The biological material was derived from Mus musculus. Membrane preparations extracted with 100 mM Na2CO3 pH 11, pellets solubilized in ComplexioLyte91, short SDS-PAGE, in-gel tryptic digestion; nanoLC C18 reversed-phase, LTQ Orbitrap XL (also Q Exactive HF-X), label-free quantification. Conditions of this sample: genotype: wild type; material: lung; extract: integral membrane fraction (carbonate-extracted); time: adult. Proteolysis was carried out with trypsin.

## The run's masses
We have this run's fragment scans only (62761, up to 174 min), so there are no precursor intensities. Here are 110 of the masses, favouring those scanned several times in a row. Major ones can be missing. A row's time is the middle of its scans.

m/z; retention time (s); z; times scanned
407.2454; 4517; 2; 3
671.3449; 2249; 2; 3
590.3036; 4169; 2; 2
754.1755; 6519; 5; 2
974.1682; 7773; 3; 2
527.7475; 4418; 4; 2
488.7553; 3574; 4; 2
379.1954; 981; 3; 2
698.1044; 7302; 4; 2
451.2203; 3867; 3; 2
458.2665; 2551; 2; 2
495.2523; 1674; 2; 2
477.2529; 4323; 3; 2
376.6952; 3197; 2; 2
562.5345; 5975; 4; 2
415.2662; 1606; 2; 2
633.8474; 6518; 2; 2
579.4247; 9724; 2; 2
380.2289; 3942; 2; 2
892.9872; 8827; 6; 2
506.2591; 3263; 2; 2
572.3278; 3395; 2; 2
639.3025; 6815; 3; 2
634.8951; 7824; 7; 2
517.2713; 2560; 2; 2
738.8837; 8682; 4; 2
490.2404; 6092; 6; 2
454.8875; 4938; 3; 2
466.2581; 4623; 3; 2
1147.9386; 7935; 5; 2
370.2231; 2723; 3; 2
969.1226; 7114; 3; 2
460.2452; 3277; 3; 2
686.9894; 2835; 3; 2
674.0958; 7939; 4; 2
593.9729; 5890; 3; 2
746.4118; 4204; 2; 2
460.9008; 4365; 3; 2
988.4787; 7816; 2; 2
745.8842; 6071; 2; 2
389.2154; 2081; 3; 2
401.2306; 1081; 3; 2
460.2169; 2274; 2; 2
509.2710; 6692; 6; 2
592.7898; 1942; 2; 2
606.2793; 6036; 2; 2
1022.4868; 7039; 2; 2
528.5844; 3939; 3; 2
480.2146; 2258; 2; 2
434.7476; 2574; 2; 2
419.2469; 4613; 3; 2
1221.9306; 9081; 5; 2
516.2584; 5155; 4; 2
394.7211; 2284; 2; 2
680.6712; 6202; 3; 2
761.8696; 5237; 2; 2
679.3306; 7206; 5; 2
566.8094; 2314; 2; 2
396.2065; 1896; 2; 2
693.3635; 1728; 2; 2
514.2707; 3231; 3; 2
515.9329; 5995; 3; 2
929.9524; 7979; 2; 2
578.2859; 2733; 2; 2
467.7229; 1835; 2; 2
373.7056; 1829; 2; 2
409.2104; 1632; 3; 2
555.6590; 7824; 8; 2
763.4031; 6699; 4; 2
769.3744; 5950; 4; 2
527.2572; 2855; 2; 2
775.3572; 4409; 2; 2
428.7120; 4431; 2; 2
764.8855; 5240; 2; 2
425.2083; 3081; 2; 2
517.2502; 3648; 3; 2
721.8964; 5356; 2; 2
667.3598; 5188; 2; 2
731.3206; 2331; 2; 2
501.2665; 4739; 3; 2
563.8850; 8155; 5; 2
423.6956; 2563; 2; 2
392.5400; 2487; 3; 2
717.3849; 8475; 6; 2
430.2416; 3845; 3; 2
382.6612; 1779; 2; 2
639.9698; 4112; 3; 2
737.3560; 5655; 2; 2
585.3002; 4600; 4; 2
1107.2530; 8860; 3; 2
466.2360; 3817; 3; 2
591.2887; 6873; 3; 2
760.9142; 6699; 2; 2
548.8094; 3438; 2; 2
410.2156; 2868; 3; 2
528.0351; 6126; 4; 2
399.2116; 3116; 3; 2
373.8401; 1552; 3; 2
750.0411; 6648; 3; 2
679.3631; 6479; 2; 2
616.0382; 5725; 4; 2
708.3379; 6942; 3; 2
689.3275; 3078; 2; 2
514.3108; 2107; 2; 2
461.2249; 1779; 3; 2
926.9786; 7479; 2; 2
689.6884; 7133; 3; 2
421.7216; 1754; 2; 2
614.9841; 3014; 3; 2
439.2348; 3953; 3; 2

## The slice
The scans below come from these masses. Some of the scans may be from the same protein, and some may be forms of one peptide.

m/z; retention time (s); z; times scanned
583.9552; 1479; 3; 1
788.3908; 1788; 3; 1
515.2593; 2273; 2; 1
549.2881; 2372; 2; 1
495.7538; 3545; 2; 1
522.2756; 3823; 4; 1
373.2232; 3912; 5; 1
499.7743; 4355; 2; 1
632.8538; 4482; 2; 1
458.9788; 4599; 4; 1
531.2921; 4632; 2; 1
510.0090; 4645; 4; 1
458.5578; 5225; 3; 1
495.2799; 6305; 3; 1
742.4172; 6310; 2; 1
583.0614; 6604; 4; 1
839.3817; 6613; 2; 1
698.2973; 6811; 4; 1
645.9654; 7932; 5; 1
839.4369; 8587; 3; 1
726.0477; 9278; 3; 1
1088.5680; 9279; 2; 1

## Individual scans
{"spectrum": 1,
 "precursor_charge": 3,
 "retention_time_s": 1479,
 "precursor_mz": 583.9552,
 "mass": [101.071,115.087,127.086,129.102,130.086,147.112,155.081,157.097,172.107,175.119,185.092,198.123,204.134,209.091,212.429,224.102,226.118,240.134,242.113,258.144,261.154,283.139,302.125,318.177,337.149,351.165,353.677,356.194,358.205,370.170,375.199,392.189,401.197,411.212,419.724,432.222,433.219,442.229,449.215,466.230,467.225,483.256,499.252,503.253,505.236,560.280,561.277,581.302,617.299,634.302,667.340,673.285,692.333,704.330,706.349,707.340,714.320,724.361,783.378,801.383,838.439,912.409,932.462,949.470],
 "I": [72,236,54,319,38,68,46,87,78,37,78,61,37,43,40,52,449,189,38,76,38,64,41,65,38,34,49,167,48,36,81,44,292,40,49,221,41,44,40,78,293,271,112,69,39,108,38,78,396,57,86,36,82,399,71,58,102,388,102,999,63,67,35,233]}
Assignment: KEPQPSGPQPSGGAGGGGGK
Posterior probability: 0.99
Competing matches: -
Interpreted peaks: 147.112 y1; 204.134 y2; 261.154 y3; 318.177 y4; 375.199 y5; 432.222 y6; 503.253 y7; 560.280 y8; 617.299 y9; 704.330 y10; 801.383 y11; 401.197 y11 2+; 634.302 y16 2+; 258.144 b2; 483.256 b4; 667.340 b6; 724.361 b7; 411.212 b8 2+; 949.470 b9; 129.102 y1-H2O; 130.086 y1-NH3; 783.378 y11-H2O; 392.189 y11-H2O 2+; 912.409 y12-NH3; 505.236 y13-NH3 2+; 240.134 b2-H2O; 466.230 b4-NH3; 706.349 b7-H2O; 707.340 b7-NH3; 353.677 b7-H2O 2+; 127.086 GP-CO internal; 155.081 GP internal; 157.097 PS-CO internal; 185.092 PS internal; 198.123 PQ-CO internal; 224.102 PSG-H2O internal; 226.118 PQ internal; 242.113 PSG internal; 283.139 GPQ internal; 370.170 QPSG internal; 467.225 PQPSG internal; 101.071 immonium Q

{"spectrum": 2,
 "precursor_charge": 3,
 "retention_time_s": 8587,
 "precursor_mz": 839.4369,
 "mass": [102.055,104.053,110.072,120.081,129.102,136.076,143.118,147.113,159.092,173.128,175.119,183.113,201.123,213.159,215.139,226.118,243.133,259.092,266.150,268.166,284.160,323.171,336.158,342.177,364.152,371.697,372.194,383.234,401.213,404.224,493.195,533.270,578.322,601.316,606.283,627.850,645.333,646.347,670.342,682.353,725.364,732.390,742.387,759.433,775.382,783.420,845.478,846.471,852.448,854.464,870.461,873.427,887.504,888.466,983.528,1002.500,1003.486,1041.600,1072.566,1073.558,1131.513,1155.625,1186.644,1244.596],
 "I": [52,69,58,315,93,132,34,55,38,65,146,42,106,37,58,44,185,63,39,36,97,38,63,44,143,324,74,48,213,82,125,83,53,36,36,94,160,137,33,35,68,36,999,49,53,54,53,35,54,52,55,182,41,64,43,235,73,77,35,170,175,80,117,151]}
Assignment: LSTVASTDILATVLEEMPPFPER
Posterior probability: 0.90
Competing matches: -
Interpreted peaks: 175.119 y1; 401.213 y3; 645.333 y5; 323.171 y5 2+; 742.387 y6; 371.697 y6 2+; 873.427 y7; 1131.513 y9; 1244.596 y10; 201.123 b2; 775.382 b8; 888.466 b9; 725.364 y6-NH3; 183.113 b2-H2O; 284.160 b3-H2O; 870.461 b9-H2O; 1155.625 b12-H2O; 173.128 a2; 213.159 VL internal; 215.139 LE-CO internal; 243.133 LE internal; 259.092 EE internal; 102.055 immonium E; 104.053 immonium M; 120.081 immonium F

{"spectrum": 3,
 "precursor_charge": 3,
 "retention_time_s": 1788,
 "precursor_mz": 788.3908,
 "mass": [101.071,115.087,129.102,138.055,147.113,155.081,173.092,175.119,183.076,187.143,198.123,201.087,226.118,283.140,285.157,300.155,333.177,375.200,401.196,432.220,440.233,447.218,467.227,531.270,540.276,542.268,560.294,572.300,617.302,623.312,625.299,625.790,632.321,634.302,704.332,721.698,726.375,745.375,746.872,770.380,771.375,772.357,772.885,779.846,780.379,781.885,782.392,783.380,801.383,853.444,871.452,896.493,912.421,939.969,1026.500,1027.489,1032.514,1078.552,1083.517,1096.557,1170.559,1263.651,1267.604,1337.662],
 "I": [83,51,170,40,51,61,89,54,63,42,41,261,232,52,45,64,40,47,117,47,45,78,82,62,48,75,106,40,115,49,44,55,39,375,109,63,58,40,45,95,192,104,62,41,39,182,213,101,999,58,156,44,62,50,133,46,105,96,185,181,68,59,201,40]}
Relative to scan 1, the neutral mass is about 613.31 Da heavier. The peaks in common include that scan's y1, y5, y6, y9, y10, y11, y11 2+ and y16 2+. Shifted by that mass: scan 1's b2 to 871.452 (b8 here), b4 to 1096.557 (b10 here), b7 to 1337.662 (b13 here).
Assignment: EAVGEKKEPQPSGPQPSGGAGGGGGK
Posterior probability: 0.99
Competing matches: -
Interpreted peaks: 147.113 y1; 375.200 y5; 432.220 y6; 617.302 y9; 704.332 y10; 801.383 y11; 401.196 y11 2+; 1026.500 y13; 1083.517 y14; 542.268 y14 2+; 1170.559 y15; 1267.604 y16; 634.302 y16 2+; 746.872 y18 2+; 1032.514 y23 2+; 721.698 y24 3+; 745.375 y25 3+; 201.087 b2; 300.155 b3; 871.452 b8; 1096.557 b10; 1337.662 b13; 781.885 b15 2+; 129.102 y1-H2O; 783.380 y11-H2O; 912.421 y12-NH3; 625.299 y16-H2O 2+; 625.790 y16-NH3 2+; 183.076 b2-H2O; 853.444 b8-H2O; 1078.552 b10-H2O; 540.276 b10-NH3 2+; 632.321 b12-NH3 2+; 772.885 b15-H2O 2+; 173.092 a2; 782.392 p-H2O 3+; 155.081 GP internal; 198.123 PQ-CO internal; 226.118 PQ internal; 283.140 GPQ internal; 467.227 PQPSG internal; 101.071 immonium Q

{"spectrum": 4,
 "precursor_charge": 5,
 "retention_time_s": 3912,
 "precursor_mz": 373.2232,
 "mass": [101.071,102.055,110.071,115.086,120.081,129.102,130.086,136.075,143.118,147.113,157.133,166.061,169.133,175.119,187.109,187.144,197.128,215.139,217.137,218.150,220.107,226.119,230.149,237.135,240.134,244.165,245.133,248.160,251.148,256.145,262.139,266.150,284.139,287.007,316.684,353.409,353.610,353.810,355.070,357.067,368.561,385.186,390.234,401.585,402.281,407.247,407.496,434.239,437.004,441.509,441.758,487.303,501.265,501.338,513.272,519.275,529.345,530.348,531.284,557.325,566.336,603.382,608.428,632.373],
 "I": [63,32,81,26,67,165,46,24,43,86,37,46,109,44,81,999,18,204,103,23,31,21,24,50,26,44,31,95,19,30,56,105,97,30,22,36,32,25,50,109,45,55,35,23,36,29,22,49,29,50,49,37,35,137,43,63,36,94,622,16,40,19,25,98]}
Assignment: VHLRPLKLDSALEKDK
Posterior probability: 0.90
Competing matches: -
Interpreted peaks: 147.113 y1; 262.139 y2; 390.234 y3; 519.275 y4; 316.684 y5 2+; 353.409 y15 5+; 237.135 b2; 129.102 y1-H2O; 130.086 y1-NH3; 187.109 y3-NH3 2+; 501.265 y4-H2O; 102.055 immonium E; 110.071 immonium H; 353.610 y15 5+ isotope; 353.810 y15 5+ 2nd isotope

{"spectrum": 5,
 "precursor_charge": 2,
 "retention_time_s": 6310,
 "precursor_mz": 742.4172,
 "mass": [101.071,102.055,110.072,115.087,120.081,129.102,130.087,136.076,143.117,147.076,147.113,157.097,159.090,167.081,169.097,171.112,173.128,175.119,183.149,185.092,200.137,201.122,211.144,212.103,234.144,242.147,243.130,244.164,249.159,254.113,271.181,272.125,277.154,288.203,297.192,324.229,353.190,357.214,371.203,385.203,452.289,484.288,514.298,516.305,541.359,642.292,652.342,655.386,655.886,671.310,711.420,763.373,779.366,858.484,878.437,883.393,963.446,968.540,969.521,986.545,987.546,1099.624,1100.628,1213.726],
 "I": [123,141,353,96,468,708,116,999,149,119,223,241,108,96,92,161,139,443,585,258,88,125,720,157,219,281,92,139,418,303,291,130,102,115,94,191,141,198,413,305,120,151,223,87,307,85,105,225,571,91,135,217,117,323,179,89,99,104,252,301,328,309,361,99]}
Assignment: SSPLIQFNLLHSK
Posterior probability: 0.99
Competing matches: -
Interpreted peaks: 147.113 y1; 234.144 y2; 371.203 y3; 484.288 y4; 711.420 y6; 858.484 y7; 986.545 y8; 1099.624 y9; 655.386 y11 2+; 272.125 b3; 385.203 b4; 129.102 y1-H2O; 130.087 y1-NH3; 353.190 y3-H2O; 968.540 y8-H2O; 969.521 y8-NH3; 254.113 b3-H2O; 147.076 a2; 357.214 a4; 324.229 PLI internal; 452.289 PLIQ internal; 101.071 immonium Q; 110.072 immonium H; 120.081 immonium F; 987.546 y8 isotope; 1100.628 y9 isotope

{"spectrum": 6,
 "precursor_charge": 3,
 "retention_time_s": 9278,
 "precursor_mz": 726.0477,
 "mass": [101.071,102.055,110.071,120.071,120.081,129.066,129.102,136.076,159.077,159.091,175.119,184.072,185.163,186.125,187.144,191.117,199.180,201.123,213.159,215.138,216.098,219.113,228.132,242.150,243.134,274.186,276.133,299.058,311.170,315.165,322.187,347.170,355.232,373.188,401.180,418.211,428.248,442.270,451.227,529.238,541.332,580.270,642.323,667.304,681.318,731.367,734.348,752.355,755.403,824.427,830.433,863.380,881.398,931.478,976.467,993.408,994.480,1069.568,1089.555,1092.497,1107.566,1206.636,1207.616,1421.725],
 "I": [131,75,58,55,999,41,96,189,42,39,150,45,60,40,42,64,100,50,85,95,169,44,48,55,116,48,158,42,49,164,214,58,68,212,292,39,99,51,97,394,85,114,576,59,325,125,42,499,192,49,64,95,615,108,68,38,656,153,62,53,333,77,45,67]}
Assignment: [Gln->pyro-Glu]-QAAFQLISQVILEATEEFR
Posterior probability: 0.99
Competing matches: -
Interpreted peaks: 175.119 y1; 322.187 y2; 451.227 y3; 580.270 y4; 681.318 y5; 752.355 y6; 881.398 y7; 994.480 y8; 1107.566 y9; 1206.636 y10; 1421.725 y12; 401.180 b4; 529.238 b5; 642.323 b6; 755.403 b7; 1069.568 b10; 734.348 y6-H2O; 863.380 y7-H2O; 976.467 y8-H2O; 1089.555 y9-H2O; 824.427 b8-H2O; 373.188 a4; 185.163 VI-CO internal; 191.117 AF-CO internal; 201.123 IS internal; 213.159 VI internal; 215.138 LE-CO internal; 216.098 SQ internal; 219.113 AF internal; 228.132 QV internal; 242.150 QL internal; 243.134 LE internal; 276.133 FQ internal; 315.165 SQV internal; 347.170 AFQ internal; 355.232 QLI internal; 418.211 AAFQ internal; 428.248 ISQV internal; 101.071 immonium Q; 102.055 immonium E; 120.081 immonium F

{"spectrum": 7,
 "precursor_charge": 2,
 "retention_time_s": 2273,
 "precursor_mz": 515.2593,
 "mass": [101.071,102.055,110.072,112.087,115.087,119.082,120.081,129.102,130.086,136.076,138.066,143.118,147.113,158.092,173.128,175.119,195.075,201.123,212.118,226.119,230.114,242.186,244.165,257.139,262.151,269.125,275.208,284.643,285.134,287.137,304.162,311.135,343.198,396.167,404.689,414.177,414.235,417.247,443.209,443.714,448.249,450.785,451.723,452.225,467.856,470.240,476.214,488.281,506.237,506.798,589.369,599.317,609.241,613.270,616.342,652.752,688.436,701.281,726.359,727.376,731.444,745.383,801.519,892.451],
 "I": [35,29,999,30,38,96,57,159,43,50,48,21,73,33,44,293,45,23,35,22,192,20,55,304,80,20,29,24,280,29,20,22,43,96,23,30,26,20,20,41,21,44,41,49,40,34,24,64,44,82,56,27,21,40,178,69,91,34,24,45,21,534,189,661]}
Assignment: HFEQAIER
Posterior probability: 0.99
Competing matches: -
Interpreted peaks: 175.119 y1; 304.162 y2; 417.247 y3; 488.281 y4; 616.342 y5; 745.383 y6; 892.451 y7; 285.134 b2; 414.177 b3; 613.270 b5; 726.359 b6; 158.092 y1-NH3; 287.137 y2-NH3; 599.317 y5-NH3; 727.376 y6-H2O; 396.167 b3-H2O; 257.139 a2; 476.214 FEQA internal; 101.071 immonium Q; 102.055 immonium E; 110.072 immonium H; 112.087 immonium R-NH3; 120.081 immonium F
Probable co-eluting peptide: TQLVSNLKK (2+, m/z 515.82): 147.113 y1; 230.114 b2; 275.208 y2; 343.198 b3; 589.369 y5; 688.436 y6; 801.519 y7

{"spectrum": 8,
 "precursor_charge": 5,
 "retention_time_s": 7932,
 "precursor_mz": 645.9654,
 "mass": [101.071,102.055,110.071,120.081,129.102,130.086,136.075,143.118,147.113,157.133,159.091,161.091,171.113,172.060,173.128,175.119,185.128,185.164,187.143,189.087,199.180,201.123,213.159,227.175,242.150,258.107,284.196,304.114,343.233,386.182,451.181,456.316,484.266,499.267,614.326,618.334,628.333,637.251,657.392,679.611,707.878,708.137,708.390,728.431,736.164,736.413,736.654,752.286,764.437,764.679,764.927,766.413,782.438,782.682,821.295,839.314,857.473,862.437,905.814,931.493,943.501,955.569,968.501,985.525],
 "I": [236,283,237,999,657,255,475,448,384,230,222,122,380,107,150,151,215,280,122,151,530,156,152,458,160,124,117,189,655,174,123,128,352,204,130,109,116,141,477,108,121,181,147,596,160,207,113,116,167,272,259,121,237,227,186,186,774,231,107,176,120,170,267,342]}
Assignment: VALLLLEKEVLDKNDM[Oxidation]VQLLGPRPFTEK isolated at M+1
Posterior probability: 0.80
Competing matches: -
Interpreted peaks: 147.113 y1; 931.493 y8; 766.413 y13 2+; 905.814 y23 3+; 943.501 y24 3+; 171.113 b2; 284.196 b3; 129.102 y1-H2O; 130.086 y1-NH3; 143.118 a2; 101.071 immonium Q; 102.055 immonium E; 120.081 immonium F

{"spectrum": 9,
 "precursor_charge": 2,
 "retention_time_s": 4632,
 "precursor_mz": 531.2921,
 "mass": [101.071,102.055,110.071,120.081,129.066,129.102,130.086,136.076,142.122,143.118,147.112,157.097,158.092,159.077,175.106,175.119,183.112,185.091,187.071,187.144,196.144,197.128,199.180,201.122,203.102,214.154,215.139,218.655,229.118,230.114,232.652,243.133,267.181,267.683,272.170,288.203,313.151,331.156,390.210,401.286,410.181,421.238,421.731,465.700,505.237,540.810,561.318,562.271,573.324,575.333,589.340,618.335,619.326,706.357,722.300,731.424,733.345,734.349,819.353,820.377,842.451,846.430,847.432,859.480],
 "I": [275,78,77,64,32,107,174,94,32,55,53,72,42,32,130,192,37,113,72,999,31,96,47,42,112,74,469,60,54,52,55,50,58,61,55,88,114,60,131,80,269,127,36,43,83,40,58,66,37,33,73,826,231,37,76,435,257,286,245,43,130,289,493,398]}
Assignment: TTQIGC[Carbamidomethyl]LLR
Posterior probability: 0.99
Competing matches: -
Interpreted peaks: 175.119 y1; 288.203 y2; 401.286 y3; 561.318 y4; 618.335 y5; 731.424 y6; 859.480 y7; 203.102 b2; 158.092 y1-NH3; 842.451 y7-NH3; 421.731 y7-NH3 2+; 185.091 b2-H2O; 313.151 b3-H2O; 175.106 a2; 101.071 immonium Q
Probable co-eluting peptide: TLLDIDNTR (2+, m/z 530.79): 215.139 b2; 390.210 y3; 505.237 y4; 733.345 y6; 846.430 y7

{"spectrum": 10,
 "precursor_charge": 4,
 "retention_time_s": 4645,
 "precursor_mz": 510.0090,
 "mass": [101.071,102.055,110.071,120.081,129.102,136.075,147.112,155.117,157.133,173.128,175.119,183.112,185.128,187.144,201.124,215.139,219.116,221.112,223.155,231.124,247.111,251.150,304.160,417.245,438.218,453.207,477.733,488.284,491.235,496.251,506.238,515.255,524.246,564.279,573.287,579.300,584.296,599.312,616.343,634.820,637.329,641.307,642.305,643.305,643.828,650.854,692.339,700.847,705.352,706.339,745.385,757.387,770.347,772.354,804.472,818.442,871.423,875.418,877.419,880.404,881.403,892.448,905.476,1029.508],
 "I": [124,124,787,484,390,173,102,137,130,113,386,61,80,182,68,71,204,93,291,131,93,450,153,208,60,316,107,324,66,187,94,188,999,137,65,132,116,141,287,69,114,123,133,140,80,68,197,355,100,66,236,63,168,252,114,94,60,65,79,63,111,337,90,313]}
Compared with scan 7, this peptide measures about 1007.50 Da heavier. The peaks in common include scan 7's y1, y2, y3, y4, y5, y6 and y7.
Assignment: HLSDAINEKHFEQAIER
Posterior probability: 0.99
Competing matches: -
Interpreted peaks: 175.119 y1; 304.160 y2; 417.245 y3; 488.284 y4; 616.343 y5; 745.385 y6; 892.448 y7; 1029.508 y8; 515.255 y8 2+; 579.300 y9 2+; 643.828 y10 2+; 700.847 y11 2+; 757.387 y12 2+; 251.150 b2; 453.207 b4; 524.246 b5; 637.329 b6; 880.404 b8; 573.287 b10 2+; 599.312 y5-NH3; 875.418 y7-NH3; 438.218 y7-NH3 2+; 634.820 y10-H2O 2+; 692.339 y11-NH3 2+; 506.238 b5-H2O; 496.251 b9-NH3 2+; 564.279 b10-H2O 2+; 223.155 a2; 157.133 AI-CO internal; 173.128 LS-CO internal; 183.112 LS-H2O internal; 185.128 AI internal; 201.124 LS internal; 101.071 immonium Q; 102.055 immonium E; 110.071 immonium H; 120.081 immonium F

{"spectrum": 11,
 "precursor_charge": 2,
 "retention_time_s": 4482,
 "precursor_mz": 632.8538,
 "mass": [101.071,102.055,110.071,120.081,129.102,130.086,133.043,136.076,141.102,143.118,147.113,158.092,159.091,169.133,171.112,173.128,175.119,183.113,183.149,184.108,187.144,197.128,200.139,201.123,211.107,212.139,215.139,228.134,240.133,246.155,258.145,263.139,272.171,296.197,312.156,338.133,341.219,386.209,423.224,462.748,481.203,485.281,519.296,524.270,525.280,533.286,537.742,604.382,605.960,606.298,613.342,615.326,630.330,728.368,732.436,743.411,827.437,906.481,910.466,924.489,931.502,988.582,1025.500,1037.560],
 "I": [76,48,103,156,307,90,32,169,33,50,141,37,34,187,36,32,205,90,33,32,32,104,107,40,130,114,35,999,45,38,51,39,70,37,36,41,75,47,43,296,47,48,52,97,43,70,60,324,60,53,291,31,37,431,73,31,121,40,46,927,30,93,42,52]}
Assignment: LNIPVN[Deamidated]QVNPR
Posterior probability: 0.98
Competing matches: -
Interpreted peaks: 175.119 y1; 272.171 y2; 485.281 y4; 613.342 y5; 728.368 y6; 827.437 y7; 924.489 y8; 462.748 y8 2+; 228.134 b2; 341.219 b3; 158.092 y1-NH3; 211.107 b2-NH3; 200.139 a2; 169.133 PV-CO internal; 197.128 PV internal; 312.156 PVN[Deamidated] internal; 101.071 immonium Q

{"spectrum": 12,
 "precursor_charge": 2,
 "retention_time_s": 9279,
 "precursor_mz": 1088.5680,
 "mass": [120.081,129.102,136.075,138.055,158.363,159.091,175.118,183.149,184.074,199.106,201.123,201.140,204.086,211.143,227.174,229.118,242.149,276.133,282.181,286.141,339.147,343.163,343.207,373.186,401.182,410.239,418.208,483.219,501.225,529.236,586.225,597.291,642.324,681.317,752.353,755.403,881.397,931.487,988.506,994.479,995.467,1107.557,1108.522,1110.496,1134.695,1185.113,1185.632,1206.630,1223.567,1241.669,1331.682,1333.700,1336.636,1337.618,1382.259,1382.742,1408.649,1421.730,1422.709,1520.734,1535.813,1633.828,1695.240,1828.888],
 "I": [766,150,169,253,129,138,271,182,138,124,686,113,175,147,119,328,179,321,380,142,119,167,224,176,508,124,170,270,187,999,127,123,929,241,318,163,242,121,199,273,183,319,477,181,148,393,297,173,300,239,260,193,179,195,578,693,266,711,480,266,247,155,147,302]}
The same neutral mass as scan 6, in a different charge state and at about the same time. The peaks in common include scan 6's y1, y5, y6, y7, y8, y9, y10 and y12.
Assignment: [Gln->pyro-Glu]-QAAFQLISQVILEATEEFR
Posterior probability: 0.99
Competing matches: -
Interpreted peaks: 175.118 y1; 681.317 y5; 752.353 y6; 881.397 y7; 994.479 y8; 1107.557 y9; 1206.630 y10; 1421.730 y12; 401.182 b4; 529.236 b5; 642.324 b6; 755.403 b7; 373.186 a4; 418.208 AAFQ internal; 120.081 immonium F
Probable co-eluting peptide: DLGGSAPLAIGLSVALGHLLAIDYTGC[Carbamidomethyl]GINPAR (3+, m/z 1088.25): 229.118 b2; 286.141 b3; 343.207 y3; 501.225 b6; 1108.522 y10; 1633.828 y15

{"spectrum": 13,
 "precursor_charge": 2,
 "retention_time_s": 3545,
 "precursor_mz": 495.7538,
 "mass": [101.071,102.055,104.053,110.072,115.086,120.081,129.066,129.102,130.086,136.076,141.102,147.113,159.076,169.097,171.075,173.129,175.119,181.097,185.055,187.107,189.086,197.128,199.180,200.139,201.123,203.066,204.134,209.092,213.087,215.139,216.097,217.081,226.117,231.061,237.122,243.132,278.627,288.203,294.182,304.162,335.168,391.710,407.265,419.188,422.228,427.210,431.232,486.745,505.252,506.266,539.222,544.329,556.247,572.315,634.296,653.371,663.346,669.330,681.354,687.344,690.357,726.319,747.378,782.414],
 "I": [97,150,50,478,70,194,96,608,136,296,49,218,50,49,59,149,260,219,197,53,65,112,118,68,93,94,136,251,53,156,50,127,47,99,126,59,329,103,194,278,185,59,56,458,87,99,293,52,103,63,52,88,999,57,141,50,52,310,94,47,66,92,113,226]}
Assignment: [Gln->pyro-Glu]-QPLLHDRE
Posterior probability: 0.99
Competing matches: -
Interpreted peaks: 304.162 y2; 419.188 y3; 556.247 y4; 278.627 y4 2+; 669.330 y5; 335.168 y5 2+; 782.414 y6; 391.710 y6 2+; 209.092 b2; 572.315 b5; 687.344 b6; 422.228 b7 2+; 539.222 y4-NH3; 431.232 y7-H2O 2+; 181.097 a2; 294.182 a3; 486.745 p-H2O 2+; 101.071 immonium Q; 102.055 immonium E; 110.072 immonium H

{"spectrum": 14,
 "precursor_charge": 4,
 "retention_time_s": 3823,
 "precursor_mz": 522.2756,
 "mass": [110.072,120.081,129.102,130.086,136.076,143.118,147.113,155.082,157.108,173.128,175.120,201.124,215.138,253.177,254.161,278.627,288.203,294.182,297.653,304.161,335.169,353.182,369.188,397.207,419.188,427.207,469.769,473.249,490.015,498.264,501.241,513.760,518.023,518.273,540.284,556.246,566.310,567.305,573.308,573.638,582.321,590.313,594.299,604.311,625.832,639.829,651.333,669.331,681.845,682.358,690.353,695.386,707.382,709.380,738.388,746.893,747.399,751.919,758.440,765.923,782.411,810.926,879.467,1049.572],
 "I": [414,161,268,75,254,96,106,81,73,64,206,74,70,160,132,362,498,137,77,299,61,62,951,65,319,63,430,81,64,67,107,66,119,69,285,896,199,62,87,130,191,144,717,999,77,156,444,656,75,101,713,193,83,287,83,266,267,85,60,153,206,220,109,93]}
Relative to scan 13, this peptide measures about 1095.58 Da heavier. Shared peaks include that scan's y2, y3, y4, y4 2+, y5, y5 2+ and y6.
Assignment: RPDPGALTDRQPLLHDRE
Posterior probability: 0.99
Competing matches: -
Interpreted peaks: 304.161 y2; 419.188 y3; 556.246 y4; 278.627 y4 2+; 669.331 y5; 335.169 y5 2+; 782.411 y6; 879.467 y7; 582.321 y9 2+; 639.829 y10 2+; 690.353 y11 2+; 746.893 y12 2+; 498.264 y12 3+; 810.926 y14 2+; 573.308 y15 3+; 254.161 b2; 369.188 b3; 594.299 b6; 297.653 b6 2+; 707.382 b7; 540.284 b10 2+; 604.311 b11 2+; 709.380 b13 2+; 765.923 b14 2+; 681.845 y11-NH3 2+; 738.388 y12-NH3 2+; 518.023 p-NH3 4+; 155.082 PG internal; 215.138 LT internal; 501.241 TDRQ internal; 110.072 immonium H; 518.273 p-NH3 4+ isotope; 573.638 y15 3+ isotope; 747.399 y12 2+ isotope

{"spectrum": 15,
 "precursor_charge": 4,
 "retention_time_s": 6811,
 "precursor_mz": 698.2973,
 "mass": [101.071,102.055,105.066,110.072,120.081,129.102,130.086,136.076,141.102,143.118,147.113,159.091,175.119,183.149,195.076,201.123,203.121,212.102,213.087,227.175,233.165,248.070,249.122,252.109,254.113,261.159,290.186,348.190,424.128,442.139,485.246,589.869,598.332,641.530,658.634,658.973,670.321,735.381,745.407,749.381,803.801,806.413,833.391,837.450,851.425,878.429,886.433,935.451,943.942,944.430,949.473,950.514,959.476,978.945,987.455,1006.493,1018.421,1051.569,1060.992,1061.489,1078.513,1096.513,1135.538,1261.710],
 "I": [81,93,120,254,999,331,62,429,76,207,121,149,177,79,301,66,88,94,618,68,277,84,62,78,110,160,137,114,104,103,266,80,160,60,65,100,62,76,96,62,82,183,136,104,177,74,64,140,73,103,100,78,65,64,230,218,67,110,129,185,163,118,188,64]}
Assignment: not identified

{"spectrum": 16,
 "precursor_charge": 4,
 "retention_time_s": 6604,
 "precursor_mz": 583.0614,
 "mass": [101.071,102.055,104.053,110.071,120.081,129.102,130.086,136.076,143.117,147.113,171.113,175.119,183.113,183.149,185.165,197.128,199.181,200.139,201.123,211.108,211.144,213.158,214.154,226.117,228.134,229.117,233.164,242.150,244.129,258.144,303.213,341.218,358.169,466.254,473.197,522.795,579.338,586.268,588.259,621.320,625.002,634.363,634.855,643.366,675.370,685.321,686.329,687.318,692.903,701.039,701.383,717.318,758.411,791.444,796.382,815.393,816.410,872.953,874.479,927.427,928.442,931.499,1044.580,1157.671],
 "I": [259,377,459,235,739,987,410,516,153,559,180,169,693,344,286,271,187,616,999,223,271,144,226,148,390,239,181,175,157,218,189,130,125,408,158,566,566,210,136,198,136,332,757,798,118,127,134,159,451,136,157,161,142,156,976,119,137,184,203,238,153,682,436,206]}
Assignment: EVLDKNDMVQLLGPRPFTEK
Posterior probability: 0.99
Competing matches: -
Interpreted peaks: 147.113 y1; 621.320 y5; 874.479 y7; 931.499 y8; 466.254 y8 2+; 1044.580 y9; 522.795 y9 2+; 1157.671 y10; 579.338 y10 2+; 643.366 y11 2+; 692.903 y12 2+; 758.411 y13 2+; 872.953 y15 2+; 625.002 y16 3+; 701.039 y18 3+; 229.117 b2; 129.102 y1-H2O; 130.086 y1-NH3; 258.144 y2-H2O; 634.363 y11-H2O 2+; 634.855 y11-NH3 2+; 211.108 b2-H2O; 796.382 b7-H2O; 927.427 b8-H2O; 102.055 a1; 201.123 a2; 143.117 LG-CO internal; 171.113 LG internal; 185.165 VL-CO internal; 200.139 VQ-CO internal; 213.158 VL internal; 214.154 QL-CO internal; 228.134 VQ internal; 242.150 QL internal; 244.129 DK internal; 341.218 VQL internal; 358.169 DKN internal; 473.197 DKND internal; 101.071 immonium Q; 104.053 immonium M; 120.081 immonium F

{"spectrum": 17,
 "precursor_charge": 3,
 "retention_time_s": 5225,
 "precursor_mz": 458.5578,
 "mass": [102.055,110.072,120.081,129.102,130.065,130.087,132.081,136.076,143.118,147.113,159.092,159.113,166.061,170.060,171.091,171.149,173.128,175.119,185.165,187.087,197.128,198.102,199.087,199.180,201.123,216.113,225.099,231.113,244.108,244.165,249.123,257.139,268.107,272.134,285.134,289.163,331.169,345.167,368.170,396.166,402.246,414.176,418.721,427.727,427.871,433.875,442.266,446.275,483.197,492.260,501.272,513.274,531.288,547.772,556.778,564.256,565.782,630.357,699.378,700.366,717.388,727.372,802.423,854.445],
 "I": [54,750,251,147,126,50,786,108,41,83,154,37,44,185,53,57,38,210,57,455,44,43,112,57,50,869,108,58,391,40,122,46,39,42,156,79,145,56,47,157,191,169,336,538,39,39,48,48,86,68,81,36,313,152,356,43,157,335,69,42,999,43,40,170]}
Assignment: GWEFHSVELNR
Posterior probability: 0.99
Competing matches: -
Interpreted peaks: 175.119 y1; 289.163 y2; 402.246 y3; 531.288 y4; 630.357 y5; 717.388 y6; 854.445 y7; 427.727 y7 2+; 565.782 y9 2+; 244.108 b2; 272.134 y2-NH3; 513.274 y4-H2O; 699.378 y6-H2O; 700.366 y6-NH3; 418.721 y7-H2O 2+; 492.260 y8-H2O 2+; 556.778 y9-H2O 2+; 216.113 a2; 225.099 HS internal; 257.139 FH-CO internal; 285.134 FH internal; 396.166 EFH-H2O internal; 414.176 EFH internal; 102.055 immonium E; 110.072 immonium H; 120.081 immonium F; 159.092 immonium W

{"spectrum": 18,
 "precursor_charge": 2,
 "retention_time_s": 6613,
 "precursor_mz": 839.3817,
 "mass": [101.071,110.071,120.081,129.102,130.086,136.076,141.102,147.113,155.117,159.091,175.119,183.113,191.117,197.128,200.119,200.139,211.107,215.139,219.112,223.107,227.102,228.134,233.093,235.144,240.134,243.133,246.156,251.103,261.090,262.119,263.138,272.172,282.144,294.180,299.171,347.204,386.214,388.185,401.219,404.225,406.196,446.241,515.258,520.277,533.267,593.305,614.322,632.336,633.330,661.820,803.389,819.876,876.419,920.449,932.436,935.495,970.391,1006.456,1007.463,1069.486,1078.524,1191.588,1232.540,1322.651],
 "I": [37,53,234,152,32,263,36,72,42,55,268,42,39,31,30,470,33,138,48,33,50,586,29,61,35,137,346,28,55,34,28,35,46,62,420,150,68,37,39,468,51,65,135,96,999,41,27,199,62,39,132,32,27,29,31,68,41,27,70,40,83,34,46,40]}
Assignment: NIAFFSTNC[Trioxidation]VEGTAR
Posterior probability: 0.80
Competing matches: -
Interpreted peaks: 175.119 y1; 246.156 y2; 347.204 y3; 404.225 y4; 533.267 y5; 632.336 y6; 228.134 b2; 299.171 b3; 446.241 b4; 593.305 b5; 386.214 y4-H2O; 515.258 y5-H2O; 614.322 y6-H2O; 211.107 b2-NH3; 282.144 b3-NH3; 200.139 a2; 191.117 AF-CO internal; 219.112 AF internal; 120.081 immonium F

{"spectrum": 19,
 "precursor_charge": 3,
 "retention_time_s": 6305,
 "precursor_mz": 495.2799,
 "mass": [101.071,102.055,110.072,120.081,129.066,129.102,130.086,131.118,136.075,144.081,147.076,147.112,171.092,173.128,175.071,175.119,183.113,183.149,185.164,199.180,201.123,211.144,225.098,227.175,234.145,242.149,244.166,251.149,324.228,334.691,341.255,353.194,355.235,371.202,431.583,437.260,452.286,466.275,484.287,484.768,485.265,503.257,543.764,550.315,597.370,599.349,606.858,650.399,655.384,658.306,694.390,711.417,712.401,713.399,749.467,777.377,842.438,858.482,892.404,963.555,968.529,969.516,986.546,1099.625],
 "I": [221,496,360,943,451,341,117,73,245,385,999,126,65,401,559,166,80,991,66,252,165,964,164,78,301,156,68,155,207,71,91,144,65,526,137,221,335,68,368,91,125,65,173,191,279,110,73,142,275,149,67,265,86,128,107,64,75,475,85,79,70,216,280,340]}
Same neutral mass as scan 5, at another charge and at about the same time. Recurring here: that scan's y2, y3, y4, y6, y7, y8, y9 and y11 2+.
Assignment: SSPLIQFNLLHSK
Posterior probability: 0.99
Competing matches: -
Interpreted peaks: 147.112 y1; 234.145 y2; 371.202 y3; 484.287 y4; 597.370 y5; 711.417 y6; 858.482 y7; 986.546 y8; 1099.625 y9; 550.315 y9 2+; 606.858 y10 2+; 655.384 y11 2+; 437.260 y11 3+; 175.071 b2; 129.102 y1-H2O; 130.086 y1-NH3; 353.194 y3-H2O; 466.275 y4-H2O; 694.390 y6-NH3; 968.529 y8-H2O; 969.516 y8-NH3; 484.768 y8-H2O 2+; 485.265 y8-NH3 2+; 147.076 a2; 183.149 PL-CO internal; 199.180 LI-CO internal; 211.144 PL internal; 225.098 HS internal; 227.175 LI internal; 242.149 IQ internal; 251.149 LH internal; 324.228 PLI internal; 355.235 LIQ internal; 452.286 PLIQ internal; 503.257 IQFN internal; 713.399 PLIQFN internal; 101.071 immonium Q; 110.072 immonium H; 120.081 immonium F

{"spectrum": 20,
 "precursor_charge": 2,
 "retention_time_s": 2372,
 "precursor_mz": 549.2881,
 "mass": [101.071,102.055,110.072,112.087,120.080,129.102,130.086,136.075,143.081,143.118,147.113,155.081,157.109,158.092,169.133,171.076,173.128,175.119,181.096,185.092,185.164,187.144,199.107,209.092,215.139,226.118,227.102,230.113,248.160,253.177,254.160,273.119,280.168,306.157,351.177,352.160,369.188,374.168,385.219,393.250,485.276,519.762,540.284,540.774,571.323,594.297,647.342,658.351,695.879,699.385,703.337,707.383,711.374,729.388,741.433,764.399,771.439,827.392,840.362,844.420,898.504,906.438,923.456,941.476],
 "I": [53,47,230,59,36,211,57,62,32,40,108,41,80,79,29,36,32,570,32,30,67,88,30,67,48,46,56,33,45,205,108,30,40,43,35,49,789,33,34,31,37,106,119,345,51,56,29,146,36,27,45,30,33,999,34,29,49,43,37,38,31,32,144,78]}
Compared with scan 14, this peptide measures about 988.51 Da lighter. The peaks in common include that scan's b2, b3, b6 and b7.
Assignment: RPDPGALTDR
Posterior probability: 0.99
Competing matches: -
Interpreted peaks: 175.119 y1; 729.388 y7; 844.420 y8; 941.476 y9; 254.160 b2; 369.188 b3; 594.297 b6; 707.383 b7; 923.456 b9; 157.109 y1-H2O; 158.092 y1-NH3; 273.119 y2-NH3; 374.168 y3-NH3; 711.374 y7-H2O; 827.392 y8-NH3; 351.177 b3-H2O; 352.160 b3-NH3; 906.438 b9-NH3; 540.284 p-H2O 2+; 540.774 p-NH3 2+; 155.081 PG internal; 187.144 LT-CO internal; 215.139 LT internal; 226.118 PGA internal; 112.087 immonium R-NH3

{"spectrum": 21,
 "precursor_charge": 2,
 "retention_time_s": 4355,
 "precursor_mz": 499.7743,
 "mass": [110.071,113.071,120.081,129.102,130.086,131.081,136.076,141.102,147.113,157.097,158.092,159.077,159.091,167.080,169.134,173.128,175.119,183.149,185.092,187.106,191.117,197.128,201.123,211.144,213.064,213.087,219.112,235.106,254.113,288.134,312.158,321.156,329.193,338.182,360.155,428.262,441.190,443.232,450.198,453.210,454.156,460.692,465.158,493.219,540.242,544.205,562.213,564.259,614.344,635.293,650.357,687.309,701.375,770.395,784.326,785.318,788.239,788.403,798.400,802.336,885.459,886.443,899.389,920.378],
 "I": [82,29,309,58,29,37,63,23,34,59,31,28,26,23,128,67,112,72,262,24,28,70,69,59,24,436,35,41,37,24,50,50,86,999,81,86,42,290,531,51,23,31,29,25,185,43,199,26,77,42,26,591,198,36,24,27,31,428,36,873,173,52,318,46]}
Assignment: LPSSWVGPR
Posterior probability: 0.99
Competing matches: -
Interpreted peaks: 175.119 y1; 329.193 y3; 428.262 y4; 614.344 y5; 701.375 y6; 788.403 y7; 885.459 y8; 443.232 y8 2+; 211.144 b2; 158.092 y1-NH3; 770.395 y7-H2O; 183.149 a2; 159.091 immonium W
Probable co-eluting peptide: VPDFSDYR (2+, m/z 499.73): 197.128 b2; 312.158 b3; 338.182 y2; 453.210 y3; 540.242 y4; 687.309 y5; 802.336 y6; 899.389 y7

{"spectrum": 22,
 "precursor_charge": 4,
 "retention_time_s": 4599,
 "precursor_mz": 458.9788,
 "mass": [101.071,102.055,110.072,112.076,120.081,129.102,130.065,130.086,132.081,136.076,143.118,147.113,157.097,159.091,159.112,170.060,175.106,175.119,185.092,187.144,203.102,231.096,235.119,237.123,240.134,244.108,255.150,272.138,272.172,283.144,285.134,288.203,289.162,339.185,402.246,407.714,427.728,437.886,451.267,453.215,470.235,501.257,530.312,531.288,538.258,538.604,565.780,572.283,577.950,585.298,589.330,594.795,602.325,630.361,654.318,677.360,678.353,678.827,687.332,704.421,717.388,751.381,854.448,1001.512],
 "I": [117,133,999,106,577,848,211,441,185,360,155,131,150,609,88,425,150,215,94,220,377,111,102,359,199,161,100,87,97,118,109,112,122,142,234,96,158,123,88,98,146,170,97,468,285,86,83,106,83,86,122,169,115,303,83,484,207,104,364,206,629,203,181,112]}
Relative to scan 17, the neutral mass is about 459.23 Da heavier. The peaks in common include that scan's y2, y3, y4, y5, y6, y7, y7 2+ and y9 2+.
Assignment: TTEKGWEFHSVELNR
Posterior probability: 0.99
Competing matches: -
Interpreted peaks: 175.119 y1; 289.162 y2; 402.246 y3; 531.288 y4; 630.361 y5; 717.388 y6; 854.448 y7; 427.728 y7 2+; 1001.512 y8; 501.257 y8 2+; 565.780 y9 2+; 687.332 y11 2+; 751.381 y12 2+; 577.950 y14 3+; 203.102 b2; 272.138 y2-NH3; 678.827 y11-NH3 2+; 185.092 b2-H2O; 175.106 a2; 231.096 TE internal; 244.108 GW internal; 285.134 FH internal; 102.055 immonium E; 110.072 immonium H; 120.081 immonium F; 159.091 immonium W

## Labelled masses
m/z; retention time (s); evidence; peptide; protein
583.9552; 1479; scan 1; KEPQPSGPQPSGGAGGGGGK; Afg3l2
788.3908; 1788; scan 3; EAVGEKKEPQPSGPQPSGGAGGGGGK; Afg3l2
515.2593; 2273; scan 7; HFEQAIER; Afg3l2 (or a close relative)
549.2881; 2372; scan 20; RPDPGALTDR; Cyb561a3
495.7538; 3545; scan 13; [Gln->pyro-Glu]-QPLLHDRE; Cyb561a3
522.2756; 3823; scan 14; RPDPGALTDRQPLLHDRE; Cyb561a3
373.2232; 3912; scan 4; VHLRPLKLDSALEKDK; Afg3l2
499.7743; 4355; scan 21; LPSSWVGPR; Cyb561a3
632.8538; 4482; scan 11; LNIPVN[Deamidated]QVNPR; Atp1a1
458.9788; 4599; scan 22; TTEKGWEFHSVELNR; Elapor1
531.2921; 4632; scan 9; TTQIGC[Carbamidomethyl]LLR; Ap2a2
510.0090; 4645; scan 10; HLSDAINEKHFEQAIER; Afg3l2
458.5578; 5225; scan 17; GWEFHSVELNR; Elapor1
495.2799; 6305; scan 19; SSPLIQFNLLHSK; Ap2a2
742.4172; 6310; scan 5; SSPLIQFNLLHSK; Ap2a2
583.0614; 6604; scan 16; EVLDKNDMVQLLGPRPFTEK; Afg3l2
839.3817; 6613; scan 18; NIAFFSTNC[Trioxidation]VEGTAR (uncertain); Atp1a1, if the peptide is right
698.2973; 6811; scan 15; no label; -
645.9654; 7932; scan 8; VALLLLEKEVLDKNDM[Oxidation]VQLLGPRPFTEK isolated at M+1 (uncertain); Afg3l2, if the peptide is right
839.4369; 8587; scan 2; LSTVASTDILATVLEEMPPFPER; Ap2a2
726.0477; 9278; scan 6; [Gln->pyro-Glu]-QAAFQLISQVILEATEEFR; Akap1
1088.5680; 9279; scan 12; [Gln->pyro-Glu]-QAAFQLISQVILEATEEFR; Akap1

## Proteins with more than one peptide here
- Scans 1, 3, 4, 7, 10 and 16: 6 peptides of Mitochondrial inner membrane m-AAA protease component AFG3L2 (Afg3l2, Q8JZQ2). These scans cover residues 91-116, 488-503, 534-550 and 733-752 of its 802 residues. 1 of the peptides could also come from a close relative. Scan 8 may belong here too.
- Scans 2, 5, 9 and 19: 3 peptides of AP-2 complex subunit alpha-2 (Ap2a2, P17427). These scans cover residues 516-528, 585-607 and 897-905 of its 938 residues.
- Scans 13, 14, 20 and 21: 4 peptides of Lysosomal membrane ascorbate-dependent ferrireductase CYB561A3 (Cyb561a3, Q6P1H1). These scans cover residues 68-76 and 225-242 of its 242 residues.
- Scans 17 and 22: 2 peptides of Isoform 2 of Endosome/lysosome-associated apoptosis and autophagy regulator 1 (Elapor1, A2AFS3-2). These scans cover residues 121-135 of its 911 residues.